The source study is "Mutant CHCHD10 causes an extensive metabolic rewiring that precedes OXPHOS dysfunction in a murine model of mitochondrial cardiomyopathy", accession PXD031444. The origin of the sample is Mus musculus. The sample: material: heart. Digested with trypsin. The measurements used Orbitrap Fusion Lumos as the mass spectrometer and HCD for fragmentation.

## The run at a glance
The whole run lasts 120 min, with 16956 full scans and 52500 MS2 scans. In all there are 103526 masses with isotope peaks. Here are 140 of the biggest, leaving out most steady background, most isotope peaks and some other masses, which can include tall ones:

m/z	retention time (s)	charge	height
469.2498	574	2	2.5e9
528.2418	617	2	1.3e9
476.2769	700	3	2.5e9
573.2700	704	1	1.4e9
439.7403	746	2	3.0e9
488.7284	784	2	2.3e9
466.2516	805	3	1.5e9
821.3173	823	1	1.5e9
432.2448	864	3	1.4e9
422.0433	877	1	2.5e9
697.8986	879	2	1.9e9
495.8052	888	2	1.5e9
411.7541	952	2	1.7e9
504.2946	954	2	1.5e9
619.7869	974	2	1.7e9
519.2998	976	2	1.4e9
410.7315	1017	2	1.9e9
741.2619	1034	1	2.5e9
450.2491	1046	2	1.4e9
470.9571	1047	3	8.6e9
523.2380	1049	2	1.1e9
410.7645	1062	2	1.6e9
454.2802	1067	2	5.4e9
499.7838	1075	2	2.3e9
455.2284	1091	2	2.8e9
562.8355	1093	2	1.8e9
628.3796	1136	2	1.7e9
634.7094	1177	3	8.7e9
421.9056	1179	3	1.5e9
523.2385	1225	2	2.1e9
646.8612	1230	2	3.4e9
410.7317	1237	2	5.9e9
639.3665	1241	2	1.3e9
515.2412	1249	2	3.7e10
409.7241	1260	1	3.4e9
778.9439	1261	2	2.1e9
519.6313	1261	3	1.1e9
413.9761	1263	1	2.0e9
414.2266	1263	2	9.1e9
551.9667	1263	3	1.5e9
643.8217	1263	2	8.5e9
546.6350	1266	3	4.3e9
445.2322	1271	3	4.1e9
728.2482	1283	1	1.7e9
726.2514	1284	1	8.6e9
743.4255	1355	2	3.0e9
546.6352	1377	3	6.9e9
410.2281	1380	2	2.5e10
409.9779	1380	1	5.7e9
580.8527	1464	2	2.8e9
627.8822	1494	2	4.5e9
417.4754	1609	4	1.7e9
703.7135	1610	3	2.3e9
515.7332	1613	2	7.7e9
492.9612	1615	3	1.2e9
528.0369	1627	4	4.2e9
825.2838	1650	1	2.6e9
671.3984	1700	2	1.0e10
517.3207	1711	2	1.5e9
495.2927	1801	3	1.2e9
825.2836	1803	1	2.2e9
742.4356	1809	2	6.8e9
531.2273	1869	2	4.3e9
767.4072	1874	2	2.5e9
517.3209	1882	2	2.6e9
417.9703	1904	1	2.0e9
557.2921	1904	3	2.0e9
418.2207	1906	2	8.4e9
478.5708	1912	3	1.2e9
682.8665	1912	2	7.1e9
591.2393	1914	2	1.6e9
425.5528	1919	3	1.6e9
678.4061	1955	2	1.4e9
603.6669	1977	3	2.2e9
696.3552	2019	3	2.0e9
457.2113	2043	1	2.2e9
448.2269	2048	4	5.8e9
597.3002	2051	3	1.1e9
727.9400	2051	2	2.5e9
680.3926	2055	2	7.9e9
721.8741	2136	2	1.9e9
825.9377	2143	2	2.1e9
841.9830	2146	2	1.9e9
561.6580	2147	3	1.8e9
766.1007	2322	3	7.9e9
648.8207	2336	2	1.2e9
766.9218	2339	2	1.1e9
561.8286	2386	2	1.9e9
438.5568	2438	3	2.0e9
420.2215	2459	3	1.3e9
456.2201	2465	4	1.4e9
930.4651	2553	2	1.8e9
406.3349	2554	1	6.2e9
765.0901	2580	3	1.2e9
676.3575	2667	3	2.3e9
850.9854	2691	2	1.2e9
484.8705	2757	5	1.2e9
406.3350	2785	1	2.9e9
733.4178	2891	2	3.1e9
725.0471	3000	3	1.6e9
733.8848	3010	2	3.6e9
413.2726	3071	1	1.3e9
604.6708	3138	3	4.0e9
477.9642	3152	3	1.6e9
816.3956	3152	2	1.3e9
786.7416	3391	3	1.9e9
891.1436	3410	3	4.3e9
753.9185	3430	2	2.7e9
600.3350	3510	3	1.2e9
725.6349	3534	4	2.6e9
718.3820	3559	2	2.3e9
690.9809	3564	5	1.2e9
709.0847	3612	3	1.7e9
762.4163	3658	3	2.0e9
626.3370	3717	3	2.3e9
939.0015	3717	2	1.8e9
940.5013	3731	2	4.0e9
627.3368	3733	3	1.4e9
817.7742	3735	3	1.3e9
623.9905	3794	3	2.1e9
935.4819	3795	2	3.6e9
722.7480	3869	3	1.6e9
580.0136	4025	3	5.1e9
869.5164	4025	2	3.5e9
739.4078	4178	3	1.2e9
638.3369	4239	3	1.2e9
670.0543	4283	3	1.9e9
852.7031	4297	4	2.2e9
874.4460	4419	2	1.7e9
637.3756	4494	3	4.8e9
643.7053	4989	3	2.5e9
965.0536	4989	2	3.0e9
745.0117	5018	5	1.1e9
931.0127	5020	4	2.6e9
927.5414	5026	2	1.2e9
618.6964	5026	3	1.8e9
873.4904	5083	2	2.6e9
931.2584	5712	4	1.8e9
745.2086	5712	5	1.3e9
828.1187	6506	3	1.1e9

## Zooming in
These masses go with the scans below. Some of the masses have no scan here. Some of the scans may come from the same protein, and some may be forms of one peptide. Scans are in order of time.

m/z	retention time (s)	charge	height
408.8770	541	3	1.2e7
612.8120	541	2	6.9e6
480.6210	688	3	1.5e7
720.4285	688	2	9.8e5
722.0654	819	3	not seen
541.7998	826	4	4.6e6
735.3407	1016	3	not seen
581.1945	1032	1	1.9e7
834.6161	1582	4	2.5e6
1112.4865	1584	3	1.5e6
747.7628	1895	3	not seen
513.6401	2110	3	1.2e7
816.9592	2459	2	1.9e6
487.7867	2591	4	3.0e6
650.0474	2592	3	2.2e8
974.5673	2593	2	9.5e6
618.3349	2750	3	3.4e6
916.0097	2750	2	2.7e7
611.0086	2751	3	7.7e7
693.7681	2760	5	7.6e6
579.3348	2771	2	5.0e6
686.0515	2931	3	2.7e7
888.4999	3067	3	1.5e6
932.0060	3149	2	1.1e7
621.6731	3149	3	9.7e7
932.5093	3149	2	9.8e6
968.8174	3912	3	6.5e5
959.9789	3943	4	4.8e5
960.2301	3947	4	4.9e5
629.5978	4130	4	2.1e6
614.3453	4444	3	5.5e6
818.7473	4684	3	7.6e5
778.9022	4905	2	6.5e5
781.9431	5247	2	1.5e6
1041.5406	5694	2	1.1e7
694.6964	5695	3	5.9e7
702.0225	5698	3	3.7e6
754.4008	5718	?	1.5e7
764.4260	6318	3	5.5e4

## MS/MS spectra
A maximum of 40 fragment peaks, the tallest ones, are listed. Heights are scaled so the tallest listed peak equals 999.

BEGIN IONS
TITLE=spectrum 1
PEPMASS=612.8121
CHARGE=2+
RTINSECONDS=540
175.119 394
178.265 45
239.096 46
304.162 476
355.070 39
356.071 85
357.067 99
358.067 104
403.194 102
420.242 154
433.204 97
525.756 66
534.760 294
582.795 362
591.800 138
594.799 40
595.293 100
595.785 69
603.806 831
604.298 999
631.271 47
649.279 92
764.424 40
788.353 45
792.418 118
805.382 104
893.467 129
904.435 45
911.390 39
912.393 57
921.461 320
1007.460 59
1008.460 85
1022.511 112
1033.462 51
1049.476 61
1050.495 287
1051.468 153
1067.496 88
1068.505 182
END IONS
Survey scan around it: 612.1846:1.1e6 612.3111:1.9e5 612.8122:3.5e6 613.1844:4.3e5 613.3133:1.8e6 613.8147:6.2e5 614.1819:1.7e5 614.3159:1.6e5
Matches:
#1 [+304.2071]-DRSEEER (strong)
Ions assigned:
604.30  parent-17(2+)
603.81  parent-18(2+)
304.16  y2
175.12  y1
921.46  b5
1050.50  b6
420.24  b1
893.47  a5
792.42  b4
1022.51  a6
805.38  y6
403.19  y6(2+)
433.20  y3
649.28  y5
525.76  b6(2+)
631.27  y5-18
788.35  y6-17
904.44  b5-17
764.42  a4

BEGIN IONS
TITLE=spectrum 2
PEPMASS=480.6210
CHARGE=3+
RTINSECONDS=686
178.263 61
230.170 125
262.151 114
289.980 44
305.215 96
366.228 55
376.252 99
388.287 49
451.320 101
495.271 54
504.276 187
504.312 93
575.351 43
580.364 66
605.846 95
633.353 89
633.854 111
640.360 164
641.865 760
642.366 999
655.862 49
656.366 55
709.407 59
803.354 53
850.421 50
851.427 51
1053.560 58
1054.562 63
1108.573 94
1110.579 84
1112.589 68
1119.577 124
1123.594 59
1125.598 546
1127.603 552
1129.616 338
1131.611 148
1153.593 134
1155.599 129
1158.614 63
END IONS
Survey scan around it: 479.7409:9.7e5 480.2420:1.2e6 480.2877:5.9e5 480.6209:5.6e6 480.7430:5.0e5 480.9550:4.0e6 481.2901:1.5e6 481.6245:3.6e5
Matches:
#1 [+304.2071]-AQAREEK[+304.2071] (strong)
Ions assigned:
451.32  y1
376.25  b1
305.22  tag ion
504.31  b2
580.36  y2
709.41  y3
366.23  b4(2+)
495.27  b6(2+)
575.35  b3

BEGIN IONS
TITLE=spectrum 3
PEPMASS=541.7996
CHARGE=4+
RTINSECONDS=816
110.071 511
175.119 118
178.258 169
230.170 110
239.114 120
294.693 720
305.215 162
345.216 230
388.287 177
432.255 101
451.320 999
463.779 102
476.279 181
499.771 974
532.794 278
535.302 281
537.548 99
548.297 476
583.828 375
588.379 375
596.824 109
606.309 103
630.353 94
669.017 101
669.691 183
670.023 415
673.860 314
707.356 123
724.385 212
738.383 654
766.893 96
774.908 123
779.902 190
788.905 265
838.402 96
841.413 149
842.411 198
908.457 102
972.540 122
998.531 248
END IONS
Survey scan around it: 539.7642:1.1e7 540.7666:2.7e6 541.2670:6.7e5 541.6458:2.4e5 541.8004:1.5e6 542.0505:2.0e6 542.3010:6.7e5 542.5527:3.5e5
Matches:
#1 [+304.2071]-GGGPGPRDPPPGETHK[+304.2071] (very strong)
Ions assigned:
451.32  y1
499.77  b8(2+)
294.69  y2(2+)
738.38  b13(2+)
110.07  imm H
548.30  b9(2+)
583.83  y8(2+)
588.38  y2
673.86  b12(2+)
535.30  y7(2+)
788.91  b14(2+)
998.53  b8
345.22  y3(2+)
779.90  b14-18(2+)
476.28  b3
305.22  tag ion
972.54  y6
239.11  int TH
596.82  b10(2+)
537.55  parent-17(4+)
630.35  b5

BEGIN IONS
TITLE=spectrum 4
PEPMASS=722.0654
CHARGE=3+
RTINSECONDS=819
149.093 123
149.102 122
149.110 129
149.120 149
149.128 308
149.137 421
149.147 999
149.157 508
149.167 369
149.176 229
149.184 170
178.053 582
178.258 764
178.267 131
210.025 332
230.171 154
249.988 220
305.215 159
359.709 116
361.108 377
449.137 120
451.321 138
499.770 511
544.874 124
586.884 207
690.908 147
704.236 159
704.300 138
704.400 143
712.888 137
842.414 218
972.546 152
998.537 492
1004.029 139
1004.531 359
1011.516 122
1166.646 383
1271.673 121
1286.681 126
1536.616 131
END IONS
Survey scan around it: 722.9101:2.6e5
The same neutral mass as scan 3, in a different charge state and at about the same time. The peaks in common include that scan's b8, b8(2+), y1 and y6.
Matches:
#1 [+304.2071]-GGGPGPRDPPPGETHK[+304.2071] (weak)
Ions assigned:
499.77  b8(2+)
998.54  b8
1166.65  y8
305.22  tag ion
972.55  y6
451.32  y1
1271.67  b11-18

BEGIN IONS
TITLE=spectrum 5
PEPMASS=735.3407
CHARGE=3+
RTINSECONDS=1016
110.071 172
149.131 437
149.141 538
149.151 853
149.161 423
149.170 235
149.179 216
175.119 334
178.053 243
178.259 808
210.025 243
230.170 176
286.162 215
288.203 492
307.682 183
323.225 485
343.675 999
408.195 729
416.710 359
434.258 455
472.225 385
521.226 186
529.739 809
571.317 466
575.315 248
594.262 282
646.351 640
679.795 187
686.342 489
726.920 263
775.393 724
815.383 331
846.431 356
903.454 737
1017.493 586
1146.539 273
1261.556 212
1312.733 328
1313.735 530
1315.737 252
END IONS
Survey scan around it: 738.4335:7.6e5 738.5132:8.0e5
Matches:
#1 [+304.2071]-EHDEQDENGAEASAELR (very strong)
Ions assigned:
343.68  b3(2+)
529.74  b6(2+)
903.45  y9
408.20  b4(2+)
775.39  y7
646.35  y6
1017.49  y10
288.20  y2
686.34  b3
571.32  b2
434.26  b1
472.23  b5(2+)
846.43  y8
175.12  y1
815.38  b4
594.26  b7(2+)
1146.54  y11
575.32  y5
286.16  b2(2+)
1261.56  y12
679.80  b9(2+)
521.23  b6-17(2+)
110.07  imm H

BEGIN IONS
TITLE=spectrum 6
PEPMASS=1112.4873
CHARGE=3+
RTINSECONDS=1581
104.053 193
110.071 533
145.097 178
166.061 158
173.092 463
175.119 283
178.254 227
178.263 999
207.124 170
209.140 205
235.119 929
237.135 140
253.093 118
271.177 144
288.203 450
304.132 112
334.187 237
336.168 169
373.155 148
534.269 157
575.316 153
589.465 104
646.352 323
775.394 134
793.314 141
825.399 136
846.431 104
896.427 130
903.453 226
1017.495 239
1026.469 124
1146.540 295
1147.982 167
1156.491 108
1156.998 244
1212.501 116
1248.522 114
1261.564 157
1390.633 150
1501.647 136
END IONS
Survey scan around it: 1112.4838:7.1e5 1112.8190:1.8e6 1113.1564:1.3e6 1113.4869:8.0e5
Compared with scan 5, this peptide measures about 1131.44 Da heavier. The peaks in common include scan 5's y5, y6, y7, y8, y9, y10, y11 and y12.
Matches:
#1 TAMSTPHVAEPAENEHDEQDENGAEASAELR (strong)
Ions assigned:
235.12  int PH
110.07  imm H
173.09  b2
288.20  y2
646.35  y6
1146.54  y11
175.12  y1
1017.50  y10
334.19  int PHV
903.45  y9
209.14  int HV-28
104.05  imm M
145.10  a2
207.12  int PH-28
336.17  int TPH
1261.56  y12
534.27  int PHVAE
575.32  y5
373.16  b4-18
271.18  y2-17
237.14  int HV
1501.65  y14-17
825.40  b8
775.39  y7
896.43  b9
253.09  int HD
304.13  b3
846.43  y8

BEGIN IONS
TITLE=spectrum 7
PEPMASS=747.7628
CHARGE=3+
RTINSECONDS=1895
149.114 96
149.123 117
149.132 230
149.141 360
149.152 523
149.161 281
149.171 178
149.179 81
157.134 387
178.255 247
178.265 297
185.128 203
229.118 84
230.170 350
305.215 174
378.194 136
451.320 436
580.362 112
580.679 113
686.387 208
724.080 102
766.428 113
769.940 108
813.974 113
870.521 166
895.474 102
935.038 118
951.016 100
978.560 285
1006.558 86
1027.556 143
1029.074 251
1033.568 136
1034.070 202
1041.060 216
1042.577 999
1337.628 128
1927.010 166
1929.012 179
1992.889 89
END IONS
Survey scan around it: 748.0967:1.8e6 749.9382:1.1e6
Matches:
#1 ALTSELANARDESK[+304.2071]K[+304.2071] (very strong)
Ions assigned:
451.32  y1
157.13  a2
978.56  y12(2+)
1029.07  y13(2+)
686.39  y13(3+)
185.13  b2
305.22  tag ion
870.52  y10(2+)
1027.56  b10
935.04  y11(2+)
813.97  y9(2+)
769.94  y8-17(2+)
724.08  y14(3+)

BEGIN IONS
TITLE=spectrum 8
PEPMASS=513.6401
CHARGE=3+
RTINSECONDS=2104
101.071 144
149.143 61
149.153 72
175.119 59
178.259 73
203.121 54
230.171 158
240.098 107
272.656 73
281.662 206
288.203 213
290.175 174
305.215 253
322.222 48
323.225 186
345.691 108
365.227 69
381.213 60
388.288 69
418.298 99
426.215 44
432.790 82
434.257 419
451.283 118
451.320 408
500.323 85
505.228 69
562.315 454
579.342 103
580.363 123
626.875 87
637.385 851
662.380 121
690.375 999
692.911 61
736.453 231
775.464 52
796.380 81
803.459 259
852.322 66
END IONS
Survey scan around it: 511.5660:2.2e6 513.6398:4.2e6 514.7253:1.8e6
Matches:
#1 [+304.2071]-EQQLVGEK[+304.2071] (very strong)
Ions assigned:
690.38  b3
637.39  y3
562.32  b2
434.26  b1
451.32  y1
803.46  b4
305.22  tag ion
736.45  y4
101.07  imm Q
580.36  y2
662.38  a3
775.46  a4

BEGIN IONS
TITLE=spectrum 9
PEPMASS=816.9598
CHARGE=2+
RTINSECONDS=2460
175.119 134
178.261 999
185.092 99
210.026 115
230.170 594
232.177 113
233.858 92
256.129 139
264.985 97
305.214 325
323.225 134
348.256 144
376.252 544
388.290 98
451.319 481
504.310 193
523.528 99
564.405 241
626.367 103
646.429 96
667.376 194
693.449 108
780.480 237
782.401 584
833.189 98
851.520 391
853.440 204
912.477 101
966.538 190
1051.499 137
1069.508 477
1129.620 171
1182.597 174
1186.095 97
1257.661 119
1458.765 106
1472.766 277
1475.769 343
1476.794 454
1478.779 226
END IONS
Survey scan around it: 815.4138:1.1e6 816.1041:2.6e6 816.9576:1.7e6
Matches:
#1 [+304.2071]-AQYDASELK[+304.2071] (very strong)
Ions assigned:
782.40  b4
376.25  b1
451.32  y1
1069.51  b7
851.52  y5
305.21  tag ion
564.41  y2
780.48  y4
853.44  b5
667.38  b3
504.31  b2
966.54  y6
1182.60  b8
1129.62  y7
348.26  a1
1051.50  b7-18
1257.66  y8
693.45  y3

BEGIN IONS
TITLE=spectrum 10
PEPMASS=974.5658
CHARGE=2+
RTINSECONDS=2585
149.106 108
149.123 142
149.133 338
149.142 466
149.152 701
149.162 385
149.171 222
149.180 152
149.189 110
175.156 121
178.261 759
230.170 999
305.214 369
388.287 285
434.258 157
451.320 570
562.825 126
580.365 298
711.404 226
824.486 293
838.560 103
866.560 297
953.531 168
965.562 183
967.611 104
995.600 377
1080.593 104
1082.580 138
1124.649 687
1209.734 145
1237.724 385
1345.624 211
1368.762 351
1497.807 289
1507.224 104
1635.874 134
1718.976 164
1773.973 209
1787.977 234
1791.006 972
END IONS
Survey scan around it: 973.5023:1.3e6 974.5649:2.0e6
Matches:
#1 [+304.2071]-EK[+304.2071]EELMEK[+304.2071] (very strong)
Ions assigned:
1124.65  b4
451.32  y1
1237.72  b5
995.60  b3
305.21  tag ion
1368.76  b6
580.37  y2
866.56  b2
824.49  y4
1497.81  b7
711.40  y3
965.56  parent-18(2+)
953.53  y5
434.26  b1
1209.73  a5
1082.58  y6
562.83  b4(2+)
967.61  a3
838.56  a2

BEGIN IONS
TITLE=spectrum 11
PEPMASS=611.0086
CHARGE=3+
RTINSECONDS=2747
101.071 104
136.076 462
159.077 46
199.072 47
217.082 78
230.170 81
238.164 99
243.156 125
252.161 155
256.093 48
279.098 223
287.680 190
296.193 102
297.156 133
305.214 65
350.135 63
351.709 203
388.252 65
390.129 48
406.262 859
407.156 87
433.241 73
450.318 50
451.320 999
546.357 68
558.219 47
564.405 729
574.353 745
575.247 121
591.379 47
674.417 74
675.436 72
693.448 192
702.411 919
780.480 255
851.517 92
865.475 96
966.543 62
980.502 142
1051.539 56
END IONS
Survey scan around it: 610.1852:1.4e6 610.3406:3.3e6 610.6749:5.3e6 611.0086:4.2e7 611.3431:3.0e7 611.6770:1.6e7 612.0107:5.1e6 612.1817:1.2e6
Against scan 9, the neutral mass is about 198.10 Da heavier. Shared peaks include that scan's y1, y2, y3, y4, y5 and y6. Moved by the same mass: scan 9's b1 to 574.35 (b3 here), b2 to 702.41 (b4 here), b3 to 865.48 (b5 here), b4 to 980.50 (b6 here), b5 to 1051.54 (b7 here).
Matches:
#1 [+304.2071]-TPAQYDASELK[+304.2071] (very strong)
Ions assigned:
451.32  y1
702.41  b4
406.26  b1
574.35  b3
564.41  y2
136.08  imm Y
780.48  y4
279.10  int YD
693.45  y3
980.50  b6
297.16  int PAQ
575.25  int PAQYD
101.07  imm Q
865.48  b5
851.52  y5
407.16  int QYD
217.08  int SE
674.42  a4
675.44  y3-18
546.36  a3
305.21  tag ion
350.14  int YDA
966.54  y6
1051.54  b7
199.07  int SE-18
159.08  int AS

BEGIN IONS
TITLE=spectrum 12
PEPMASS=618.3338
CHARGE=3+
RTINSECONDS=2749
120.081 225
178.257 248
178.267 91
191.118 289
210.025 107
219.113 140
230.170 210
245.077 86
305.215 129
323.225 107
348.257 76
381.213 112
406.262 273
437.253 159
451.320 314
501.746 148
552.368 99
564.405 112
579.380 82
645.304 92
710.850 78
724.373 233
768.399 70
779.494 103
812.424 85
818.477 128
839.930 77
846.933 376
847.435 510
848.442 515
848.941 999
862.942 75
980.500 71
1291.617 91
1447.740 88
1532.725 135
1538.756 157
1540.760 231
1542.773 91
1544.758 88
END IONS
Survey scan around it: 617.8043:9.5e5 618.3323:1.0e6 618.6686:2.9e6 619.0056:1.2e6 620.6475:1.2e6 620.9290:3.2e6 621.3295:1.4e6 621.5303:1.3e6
Matches: unknown

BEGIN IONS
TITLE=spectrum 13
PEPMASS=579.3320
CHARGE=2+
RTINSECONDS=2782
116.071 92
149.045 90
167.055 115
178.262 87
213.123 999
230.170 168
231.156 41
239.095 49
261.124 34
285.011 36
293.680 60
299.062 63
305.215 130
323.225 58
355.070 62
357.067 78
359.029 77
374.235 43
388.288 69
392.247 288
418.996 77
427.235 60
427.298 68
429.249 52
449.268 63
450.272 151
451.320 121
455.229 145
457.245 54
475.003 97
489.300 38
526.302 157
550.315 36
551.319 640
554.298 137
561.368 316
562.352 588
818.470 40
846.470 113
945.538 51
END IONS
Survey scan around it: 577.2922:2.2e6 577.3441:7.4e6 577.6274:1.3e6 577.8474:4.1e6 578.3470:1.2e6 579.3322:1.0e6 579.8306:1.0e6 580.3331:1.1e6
Matches:
#1 [+304.2071]-SPPPYVPP (very strong)
Ions assigned:
213.12  y2
392.25  b1
455.23  int PPPY
554.30  int PPPYV
305.22  tag ion
846.47  b5
116.07  y1
457.25  y4-18
945.54  b6
818.47  a5
489.30  b2

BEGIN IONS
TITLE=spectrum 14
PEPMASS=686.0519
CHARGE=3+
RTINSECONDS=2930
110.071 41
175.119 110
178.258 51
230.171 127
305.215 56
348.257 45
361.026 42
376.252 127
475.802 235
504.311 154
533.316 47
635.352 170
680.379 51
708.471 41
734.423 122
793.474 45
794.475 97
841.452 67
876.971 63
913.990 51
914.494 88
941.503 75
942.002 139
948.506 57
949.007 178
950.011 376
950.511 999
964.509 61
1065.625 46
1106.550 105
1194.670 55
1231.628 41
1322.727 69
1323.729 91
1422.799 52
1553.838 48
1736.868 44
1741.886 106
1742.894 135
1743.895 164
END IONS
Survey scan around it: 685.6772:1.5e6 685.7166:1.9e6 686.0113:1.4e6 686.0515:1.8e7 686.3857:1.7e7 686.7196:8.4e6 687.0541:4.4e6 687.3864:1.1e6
Matches:
#1 [+304.2071]-AQMVQEDLEK[+304.2071]TR (very strong)
Ions assigned:
475.80  y5(2+)
635.35  b3
504.31  b2
376.25  b1
734.42  b4
175.12  y1
1106.55  b7
1323.73  y8 M+1
1322.73  y8
305.22  tag ion
1194.67  y7
680.38  parent-17(3+)
533.32  y6(2+)
1065.63  y6
348.26  a1
708.47  y3

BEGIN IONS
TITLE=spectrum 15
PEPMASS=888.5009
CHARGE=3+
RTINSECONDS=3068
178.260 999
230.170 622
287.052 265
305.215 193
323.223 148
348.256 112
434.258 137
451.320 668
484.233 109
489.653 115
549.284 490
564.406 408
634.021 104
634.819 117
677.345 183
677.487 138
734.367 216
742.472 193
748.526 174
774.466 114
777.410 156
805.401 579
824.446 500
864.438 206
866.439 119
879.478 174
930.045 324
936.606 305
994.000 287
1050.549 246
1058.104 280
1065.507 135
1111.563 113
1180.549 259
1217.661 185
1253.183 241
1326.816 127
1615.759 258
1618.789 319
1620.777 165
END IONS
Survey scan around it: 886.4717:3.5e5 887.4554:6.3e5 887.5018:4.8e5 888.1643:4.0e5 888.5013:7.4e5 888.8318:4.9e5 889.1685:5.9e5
Matches:
#1 [+304.2071]-EDGAGAPYDK[+304.2071]DSTAIIK[+304.2071] (very strong)
Ions assigned:
451.32  y1
805.40  b6
549.28  b2
564.41  y2
930.05  y11(2+)
936.61  y6
994.00  b14(2+)
1058.10  y15(2+)
1180.55  b9
1050.55  b15(2+)
734.37  b5
864.44  b11(2+)
742.47  y8(2+)
305.22  tag ion
677.35  b4
748.53  y4
777.41  a6
677.49  y3
434.26  b1
1065.51  b8

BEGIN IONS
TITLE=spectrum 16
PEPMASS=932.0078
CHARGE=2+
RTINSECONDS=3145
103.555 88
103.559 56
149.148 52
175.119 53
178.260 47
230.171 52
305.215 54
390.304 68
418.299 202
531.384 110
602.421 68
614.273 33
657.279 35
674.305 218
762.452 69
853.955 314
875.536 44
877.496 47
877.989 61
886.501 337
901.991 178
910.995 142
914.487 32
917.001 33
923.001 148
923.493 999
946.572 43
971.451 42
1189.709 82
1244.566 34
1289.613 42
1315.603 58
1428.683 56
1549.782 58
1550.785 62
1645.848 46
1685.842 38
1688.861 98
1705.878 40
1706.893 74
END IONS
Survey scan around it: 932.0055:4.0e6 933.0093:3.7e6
Matches:
#1 [+304.2071]-LLAC[+57.0215]IASRPGQC[+57.0215]GR (very strong)
Ions assigned:
923.49  parent-17(2+)
674.31  y6
418.30  b1
923.00  parent-18(2+)
531.38  b2
1189.71  b8
762.45  b4
390.30  a1
602.42  b3
1315.60  y12-17
1428.68  y13-17
305.22  tag ion
175.12  y1
875.54  b5
946.57  b6
971.45  y9-17
657.28  y6-17
1244.57  y11-17

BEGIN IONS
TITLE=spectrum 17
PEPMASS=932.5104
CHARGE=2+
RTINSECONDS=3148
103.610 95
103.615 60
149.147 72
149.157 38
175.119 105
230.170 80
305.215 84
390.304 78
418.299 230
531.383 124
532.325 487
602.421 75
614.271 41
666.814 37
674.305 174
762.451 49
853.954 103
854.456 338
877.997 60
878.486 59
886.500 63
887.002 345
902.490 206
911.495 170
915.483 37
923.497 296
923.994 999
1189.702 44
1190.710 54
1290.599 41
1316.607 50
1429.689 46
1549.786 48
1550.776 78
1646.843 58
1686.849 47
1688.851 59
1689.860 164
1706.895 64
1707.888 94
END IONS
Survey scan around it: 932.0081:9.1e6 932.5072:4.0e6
Matches:
#1 [+304.2071]-LLAC[+57.0215]IASRPGQC[+57.0215]GR isolated at M+1 (moderate)
Ions assigned:
923.99  parent-17(2+) M+1
923.50  parent-17(2+)
418.30  b1
674.31  y6
531.38  b2
175.12  y1
305.22  tag ion
390.30  a1
602.42  b3
1190.71  b8 M+1
762.45  b4
1189.70  b8
666.81  y12(2+)

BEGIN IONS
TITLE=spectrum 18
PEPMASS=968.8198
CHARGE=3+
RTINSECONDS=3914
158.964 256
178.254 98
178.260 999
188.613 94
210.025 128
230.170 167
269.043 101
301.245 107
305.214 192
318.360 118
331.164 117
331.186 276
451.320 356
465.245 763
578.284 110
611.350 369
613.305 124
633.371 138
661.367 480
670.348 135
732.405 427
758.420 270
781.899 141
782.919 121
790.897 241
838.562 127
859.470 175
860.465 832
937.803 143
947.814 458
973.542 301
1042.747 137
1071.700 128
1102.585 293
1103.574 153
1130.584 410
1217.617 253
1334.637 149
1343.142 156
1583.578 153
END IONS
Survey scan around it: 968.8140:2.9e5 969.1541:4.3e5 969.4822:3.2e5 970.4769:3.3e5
Matches:
#1 [+304.2071]-C[+57.0215]PVAQLEQDDQVSPSSTFC[+57.0215]K[+304.2071] (very strong)
Ions assigned:
860.47  b5
465.25  b1
661.37  b3
732.41  b4
1130.58  y7
611.35  y2
451.32  y1
973.54  b6
1102.59  b7
758.42  y3
1217.62  y8
305.21  tag ion
859.47  y4
633.37  a3

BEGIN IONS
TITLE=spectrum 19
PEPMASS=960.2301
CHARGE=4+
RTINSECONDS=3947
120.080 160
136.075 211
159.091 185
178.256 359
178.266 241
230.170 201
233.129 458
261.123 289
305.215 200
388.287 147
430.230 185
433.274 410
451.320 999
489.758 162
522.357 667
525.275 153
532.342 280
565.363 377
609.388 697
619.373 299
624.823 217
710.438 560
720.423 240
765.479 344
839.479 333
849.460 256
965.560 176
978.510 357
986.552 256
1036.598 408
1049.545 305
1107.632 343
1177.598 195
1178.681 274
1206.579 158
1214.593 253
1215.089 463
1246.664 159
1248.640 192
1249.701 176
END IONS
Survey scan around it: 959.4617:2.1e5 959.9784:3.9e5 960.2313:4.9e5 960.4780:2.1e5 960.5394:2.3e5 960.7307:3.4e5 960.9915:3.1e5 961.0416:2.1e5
Matches:
#1 [+304.2071]-QVSTEEAQAWC[+57.0215]K[+304.2071]DNGDYPYFETSAK[+304.2071] isolated at M+1 (strong)
#2 [+304.2071]-QVSTEEAQAWC[+57.0215]K[+304.2071]DN[+0.9840]GDYPYFETSAK[+304.2071] (very weak)
Either deamidation, or the instrument picked a heavier isotope.
Ions assigned for the first candidate:
451.32  y1
609.39  y3
522.36  y2
710.44  y4
1215.09  b16(2+) M+1
233.13  int YP-28
433.27  b1
978.51  b6
839.48  y5
1049.55  b7
619.37  b3
261.12  int YP
532.34  b2
986.55  y6
849.46  b5
1214.59  b16(2+)
720.42  b4
136.08  imm Y
305.22  tag ion
1177.60  b8
1248.64  b9
159.09  imm W
120.08  imm F
1246.66  y8

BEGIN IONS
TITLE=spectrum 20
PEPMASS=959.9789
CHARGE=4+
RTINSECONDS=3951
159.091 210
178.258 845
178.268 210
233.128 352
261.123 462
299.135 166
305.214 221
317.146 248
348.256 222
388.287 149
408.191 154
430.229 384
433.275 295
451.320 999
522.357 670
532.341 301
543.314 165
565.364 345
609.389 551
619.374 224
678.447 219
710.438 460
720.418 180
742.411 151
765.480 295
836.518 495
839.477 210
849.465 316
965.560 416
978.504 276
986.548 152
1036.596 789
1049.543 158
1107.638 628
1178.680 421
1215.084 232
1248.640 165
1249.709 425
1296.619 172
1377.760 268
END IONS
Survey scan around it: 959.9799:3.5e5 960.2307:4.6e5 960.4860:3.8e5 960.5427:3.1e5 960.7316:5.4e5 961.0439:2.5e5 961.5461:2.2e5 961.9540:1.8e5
Matches:
#1 [+304.2071]-QVSTEEAQAWC[+57.0215]K[+304.2071]DNGDYPYFETSAK[+304.2071] (very strong)
Ions assigned:
451.32  y1
522.36  y2
609.39  y3
710.44  y4
849.47  b5
532.34  b2
433.28  b1
978.50  b6
619.37  b3
305.21  tag ion
159.09  imm W
839.48  y5
720.42  b4
1248.64  b9
1049.54  b7
408.19  int PYF
986.55  y6

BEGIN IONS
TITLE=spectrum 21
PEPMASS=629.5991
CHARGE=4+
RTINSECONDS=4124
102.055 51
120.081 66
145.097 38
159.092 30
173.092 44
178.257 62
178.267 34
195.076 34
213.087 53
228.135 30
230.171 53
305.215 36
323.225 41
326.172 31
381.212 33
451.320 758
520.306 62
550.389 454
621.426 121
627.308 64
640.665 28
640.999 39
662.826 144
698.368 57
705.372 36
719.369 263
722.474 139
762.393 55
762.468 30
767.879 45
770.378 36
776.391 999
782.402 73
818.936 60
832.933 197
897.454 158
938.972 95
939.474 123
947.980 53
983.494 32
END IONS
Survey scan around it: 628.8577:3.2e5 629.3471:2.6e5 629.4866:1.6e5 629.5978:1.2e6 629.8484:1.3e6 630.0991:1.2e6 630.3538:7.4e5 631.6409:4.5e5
Matches:
#1 [+304.2071]-TNFDAERDALNIETAVK[+304.2071] (very strong)
Ions assigned:
776.39  b11(2+)
451.32  y1
550.39  y2
719.37  b10(2+)
832.93  b12(2+)
897.45  b13(2+)
662.83  b9(2+)
722.47  y4
939.47  b14-18(2+) M+1
621.43  y3
938.97  b14-18(2+)
782.40  b4
120.08  imm F
627.31  b8(2+)
520.31  b2
947.98  b14(2+)
102.06  imm E
767.88  b11-17(2+)
173.09  int TA
145.10  int TA-28
305.22  tag ion
983.49  b15(2+)
228.14  int LN

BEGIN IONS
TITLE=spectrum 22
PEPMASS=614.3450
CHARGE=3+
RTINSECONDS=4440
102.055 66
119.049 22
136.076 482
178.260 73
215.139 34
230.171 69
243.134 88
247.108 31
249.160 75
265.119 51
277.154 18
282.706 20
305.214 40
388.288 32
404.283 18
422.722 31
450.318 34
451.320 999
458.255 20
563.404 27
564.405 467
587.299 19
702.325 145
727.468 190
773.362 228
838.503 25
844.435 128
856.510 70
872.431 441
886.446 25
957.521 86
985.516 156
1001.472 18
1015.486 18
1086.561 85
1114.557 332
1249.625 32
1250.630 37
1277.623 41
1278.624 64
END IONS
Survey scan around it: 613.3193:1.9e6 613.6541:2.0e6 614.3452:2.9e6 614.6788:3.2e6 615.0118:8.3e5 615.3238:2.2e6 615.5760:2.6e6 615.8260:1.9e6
Matches:
#1 GMLREDAVLEYLK[+304.2071] (very strong)
Ions assigned:
451.32  y1
136.08  imm Y
564.41  y2
872.43  b8
1114.56  b10
773.36  b7
727.47  y3
985.52  b9
702.33  b6
844.44  a8
243.13  int LE
957.52  a9
1086.56  a10
249.16  int YL-28
856.51  y4
102.06  imm E
1278.62  b11 M+1
1277.62  b11
305.21  tag ion
1250.63  a11 M+1
215.14  int LE-28
1249.63  a11
838.50  y4-18
282.71  y2(2+)
458.26  b4
587.30  b5
277.15  int YL

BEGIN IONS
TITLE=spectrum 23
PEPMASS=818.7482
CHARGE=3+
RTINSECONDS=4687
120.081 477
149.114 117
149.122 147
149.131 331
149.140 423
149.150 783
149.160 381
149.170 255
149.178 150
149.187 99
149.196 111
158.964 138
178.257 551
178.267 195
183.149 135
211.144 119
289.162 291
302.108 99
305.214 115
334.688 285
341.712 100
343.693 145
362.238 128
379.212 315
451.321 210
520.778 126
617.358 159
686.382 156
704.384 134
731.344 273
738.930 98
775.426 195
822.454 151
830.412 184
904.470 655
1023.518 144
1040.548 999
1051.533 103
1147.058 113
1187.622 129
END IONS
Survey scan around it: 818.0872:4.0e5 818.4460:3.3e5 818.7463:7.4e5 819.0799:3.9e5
Matches:
#1 [+304.2071]-GPGTSAEFSEFPLVNVNDNR (very strong)
Ions assigned:
1040.55  y9
904.47  b7
120.08  imm F
289.16  y2
731.34  y6
775.43  b6
830.41  y7
617.36  b4
686.38  b5-18
1023.52  y9-17
183.15  int PL-28
704.38  b5
1187.62  y10
362.24  b1
520.78  y9(2+)
211.14  int PL
305.21  tag ion
1051.53  b8

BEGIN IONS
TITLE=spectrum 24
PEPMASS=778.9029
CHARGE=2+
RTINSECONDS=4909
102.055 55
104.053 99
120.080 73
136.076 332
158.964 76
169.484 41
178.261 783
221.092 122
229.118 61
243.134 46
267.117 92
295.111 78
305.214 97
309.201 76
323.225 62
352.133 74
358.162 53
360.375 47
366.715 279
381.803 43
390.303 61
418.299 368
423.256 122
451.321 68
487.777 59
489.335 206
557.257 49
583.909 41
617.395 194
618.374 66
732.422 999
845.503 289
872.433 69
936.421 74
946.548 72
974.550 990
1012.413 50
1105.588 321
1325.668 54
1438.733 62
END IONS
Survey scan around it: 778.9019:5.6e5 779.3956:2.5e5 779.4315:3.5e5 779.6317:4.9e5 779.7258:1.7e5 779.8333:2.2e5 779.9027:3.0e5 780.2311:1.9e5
Matches:
#1 [+304.2071]-IAQDLEMYGVN (very strong)
Ions assigned:
732.42  b4
974.55  b6
418.30  b1
136.08  imm Y
1105.59  b7
845.50  b5
489.34  b2
617.40  b3
221.09  int YG
104.05  imm M
305.21  tag ion
267.12  int MY-28
295.11  int MY
352.13  int MYG
946.55  a6
390.30  a1
229.12  int DL
102.06  imm E
1325.67  b9
358.16  int DLE
243.13  int LE

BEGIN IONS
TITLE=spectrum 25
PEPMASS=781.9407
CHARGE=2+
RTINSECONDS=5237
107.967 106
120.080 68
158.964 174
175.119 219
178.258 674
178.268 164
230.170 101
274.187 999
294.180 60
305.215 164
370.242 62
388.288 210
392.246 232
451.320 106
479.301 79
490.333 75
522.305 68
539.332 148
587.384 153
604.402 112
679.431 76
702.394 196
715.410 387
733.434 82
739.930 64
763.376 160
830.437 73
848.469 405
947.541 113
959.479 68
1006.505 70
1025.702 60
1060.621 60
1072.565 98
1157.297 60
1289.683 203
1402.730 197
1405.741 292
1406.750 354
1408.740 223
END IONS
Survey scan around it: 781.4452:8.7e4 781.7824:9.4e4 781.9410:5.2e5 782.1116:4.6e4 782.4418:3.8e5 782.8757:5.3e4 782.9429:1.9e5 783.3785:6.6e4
Matches:
#1 [+304.2071]-SVIEDVINDVR (very strong)
Ions assigned:
274.19  y2
848.47  b5
715.41  y6
392.25  b1
175.12  y1
1289.68  b9
305.22  tag ion
947.54  b6
604.40  b3
1072.57  y9
830.44  y7
959.48  y8
1060.62  b7

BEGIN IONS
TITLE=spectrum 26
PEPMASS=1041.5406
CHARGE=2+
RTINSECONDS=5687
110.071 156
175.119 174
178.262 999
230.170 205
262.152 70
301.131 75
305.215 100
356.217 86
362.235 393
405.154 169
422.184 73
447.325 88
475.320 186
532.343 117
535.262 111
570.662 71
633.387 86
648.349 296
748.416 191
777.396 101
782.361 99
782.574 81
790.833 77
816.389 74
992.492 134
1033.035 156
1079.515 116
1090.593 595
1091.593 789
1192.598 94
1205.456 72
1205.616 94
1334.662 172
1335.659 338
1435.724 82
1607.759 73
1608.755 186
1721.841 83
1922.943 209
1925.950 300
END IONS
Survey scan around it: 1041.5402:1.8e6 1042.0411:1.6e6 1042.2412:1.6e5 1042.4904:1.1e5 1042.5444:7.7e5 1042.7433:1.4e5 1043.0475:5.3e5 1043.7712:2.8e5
Matches:
#1 [+304.2071]-GLGTDEDSLIEIIC[+57.0215]SR (very strong)
Ions assigned:
1091.59  y9 M+1
1090.59  y9
362.24  b1
648.35  y5
748.42  b5
475.32  b2
175.12  y1
1334.66  y11
405.15  y3-17
1033.04  parent-17(2+)
992.49  b7
532.34  b3
1079.52  b8
535.26  y4
777.40  y6
305.22  tag ion
1192.60  b9
1205.62  y10
447.33  a2
633.39  b4
356.22  int LIE
1607.76  y14
422.18  y3
262.15  y2

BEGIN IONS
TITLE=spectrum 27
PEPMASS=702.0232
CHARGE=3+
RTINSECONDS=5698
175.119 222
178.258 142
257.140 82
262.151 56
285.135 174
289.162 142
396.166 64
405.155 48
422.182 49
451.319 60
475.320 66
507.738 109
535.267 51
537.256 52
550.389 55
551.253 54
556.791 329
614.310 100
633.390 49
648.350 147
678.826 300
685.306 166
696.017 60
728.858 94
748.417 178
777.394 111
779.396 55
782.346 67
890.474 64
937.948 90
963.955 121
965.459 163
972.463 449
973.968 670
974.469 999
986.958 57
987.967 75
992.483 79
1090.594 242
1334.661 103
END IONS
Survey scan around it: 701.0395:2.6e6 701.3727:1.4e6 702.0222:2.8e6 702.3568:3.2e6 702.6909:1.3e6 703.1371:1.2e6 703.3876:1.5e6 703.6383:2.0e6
Against scan 26, the neutral mass is about 21.98 Da heavier. Recurring here: that scan's b5, y1, y2, y3, y4, y5, y6 and y9.
Matches:
#1 [+304.2071]-GLGTDEDSLIEIIC[+57.0215]SR + a sodium ion in place of a proton (+21.982 Da) (site open) (strong)
Ions assigned:
678.83  y11(2+)
1090.59  y9
175.12  y1
748.42  b5
648.35  y5
777.39  y6
614.31  y10(2+)
475.32  b2
890.47  y7
696.02  parent-18(3+)
262.15  y2
535.27  y4
633.39  b4
422.18  y3
405.16  y3-17

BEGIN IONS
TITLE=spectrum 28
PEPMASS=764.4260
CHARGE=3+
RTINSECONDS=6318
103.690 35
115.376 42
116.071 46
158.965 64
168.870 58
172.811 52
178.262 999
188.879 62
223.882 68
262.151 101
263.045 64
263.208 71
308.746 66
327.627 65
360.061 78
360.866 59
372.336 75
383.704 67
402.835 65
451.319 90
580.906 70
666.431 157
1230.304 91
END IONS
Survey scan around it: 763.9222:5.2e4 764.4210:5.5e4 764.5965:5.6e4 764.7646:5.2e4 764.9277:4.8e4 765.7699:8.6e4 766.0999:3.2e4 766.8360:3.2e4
Matches: unknown

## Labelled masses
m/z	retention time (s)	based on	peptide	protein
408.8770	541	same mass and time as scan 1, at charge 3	[+304.2071]-DRSEEER	Msn
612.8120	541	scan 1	[+304.2071]-DRSEEER	Msn
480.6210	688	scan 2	[+304.2071]-AQAREEK[+304.2071]	Msn (or a close relative)
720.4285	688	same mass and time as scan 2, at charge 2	[+304.2071]-AQAREEK[+304.2071]	Msn (or a close relative)
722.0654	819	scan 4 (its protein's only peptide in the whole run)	[+304.2071]-GGGPGPRDPPPGETHK[+304.2071] (uncertain)	Rras, if the peptide is right (rests on one peptide)
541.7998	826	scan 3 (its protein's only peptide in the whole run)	[+304.2071]-GGGPGPRDPPPGETHK[+304.2071]	Rras (rests on one peptide)
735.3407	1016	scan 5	[+304.2071]-EHDEQDENGAEASAELR	Msn
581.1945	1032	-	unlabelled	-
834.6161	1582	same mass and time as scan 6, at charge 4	TAMSTPHVAEPAENEHDEQDENGAEASAELR	Msn
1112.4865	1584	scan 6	TAMSTPHVAEPAENEHDEQDENGAEASAELR	Msn
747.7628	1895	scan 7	ALTSELANARDESK[+304.2071]K[+304.2071]	Msn
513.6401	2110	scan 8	[+304.2071]-EQQLVGEK[+304.2071]	Dag1
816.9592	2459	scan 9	[+304.2071]-AQYDASELK[+304.2071]	Anxa2
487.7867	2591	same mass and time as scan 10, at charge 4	[+304.2071]-EK[+304.2071]EELMEK[+304.2071]	Msn
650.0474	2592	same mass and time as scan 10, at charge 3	[+304.2071]-EK[+304.2071]EELMEK[+304.2071]	Msn
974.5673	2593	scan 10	[+304.2071]-EK[+304.2071]EELMEK[+304.2071]	Msn
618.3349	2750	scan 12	unlabelled	-
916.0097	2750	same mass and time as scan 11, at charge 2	[+304.2071]-TPAQYDASELK[+304.2071]	Anxa2
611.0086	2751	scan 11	[+304.2071]-TPAQYDASELK[+304.2071]	Anxa2
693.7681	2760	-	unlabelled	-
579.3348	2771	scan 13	[+304.2071]-SPPPYVPP	Dag1
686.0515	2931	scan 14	[+304.2071]-AQMVQEDLEK[+304.2071]TR	Msn
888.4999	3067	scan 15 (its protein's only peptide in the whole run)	[+304.2071]-EDGAGAPYDK[+304.2071]DSTAIIK[+304.2071]	Rragd (rests on one peptide)
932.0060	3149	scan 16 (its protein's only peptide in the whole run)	[+304.2071]-LLAC[+57.0215]IASRPGQC[+57.0215]GR	Rps8 (rests on one peptide)
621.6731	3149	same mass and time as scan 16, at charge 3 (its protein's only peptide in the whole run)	[+304.2071]-LLAC[+57.0215]IASRPGQC[+57.0215]GR	Rps8 (rests on one peptide)
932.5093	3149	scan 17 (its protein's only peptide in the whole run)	[+304.2071]-LLAC[+57.0215]IASRPGQC[+57.0215]GR isolated at M+1 (uncertain)	Rps8, if the peptide is right (rests on one peptide)
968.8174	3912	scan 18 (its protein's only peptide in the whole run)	[+304.2071]-C[+57.0215]PVAQLEQDDQVSPSSTFC[+57.0215]K[+304.2071]	Arrb2 (rests on one peptide)
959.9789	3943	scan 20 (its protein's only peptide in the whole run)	[+304.2071]-QVSTEEAQAWC[+57.0215]K[+304.2071]DNGDYPYFETSAK[+304.2071]	Rab9a (rests on one peptide)
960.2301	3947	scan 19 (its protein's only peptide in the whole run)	[+304.2071]-QVSTEEAQAWC[+57.0215]K[+304.2071]DNGDYPYFETSAK[+304.2071] isolated at M+1	Rab9a (rests on one peptide)
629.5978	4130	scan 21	[+304.2071]-TNFDAERDALNIETAVK[+304.2071]	Anxa2
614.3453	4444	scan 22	GMLREDAVLEYLK[+304.2071]	Msn
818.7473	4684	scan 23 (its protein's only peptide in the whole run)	[+304.2071]-GPGTSAEFSEFPLVNVNDNR	Znf148 (rests on one peptide)
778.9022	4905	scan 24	[+304.2071]-IAQDLEMYGVN	Msn (or a close relative)
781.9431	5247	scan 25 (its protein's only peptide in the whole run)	[+304.2071]-SVIEDVINDVR	Gtf2a1 (rests on one peptide)
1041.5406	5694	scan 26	[+304.2071]-GLGTDEDSLIEIIC[+57.0215]SR	Anxa2
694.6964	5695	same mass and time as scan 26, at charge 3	[+304.2071]-GLGTDEDSLIEIIC[+57.0215]SR	Anxa2
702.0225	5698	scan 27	[+304.2071]-GLGTDEDSLIEIIC[+57.0215]SR and a sodium ion in place of a proton (+21.982 Da), position not fixed by the fragments	Anxa2
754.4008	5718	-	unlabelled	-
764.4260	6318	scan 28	unlabelled	-

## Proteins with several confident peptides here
- Scans 1, 2, 5, 6, 7, 10, 14, 22 and 24: 9 peptides of Moesin (Msn, P26041). These scans cover residues 181-204, 307-313, 343-350, 449-460, 465-495, 502-508 and 524-538 of its 577 residues. 2 of the peptides could also come from a close relative.
- Scans 8 and 13: 2 peptides of Dystroglycan 1 (Dag1, Q62165). These scans cover residues 540-547 and 886-893 of its 893 residues.
- Scans 9, 11, 21, 26 and 27: 4 peptides of Annexin A2 (Anxa2, P07356). These scans cover residues 31-47, 105-115 and 120-135 of its 339 residues.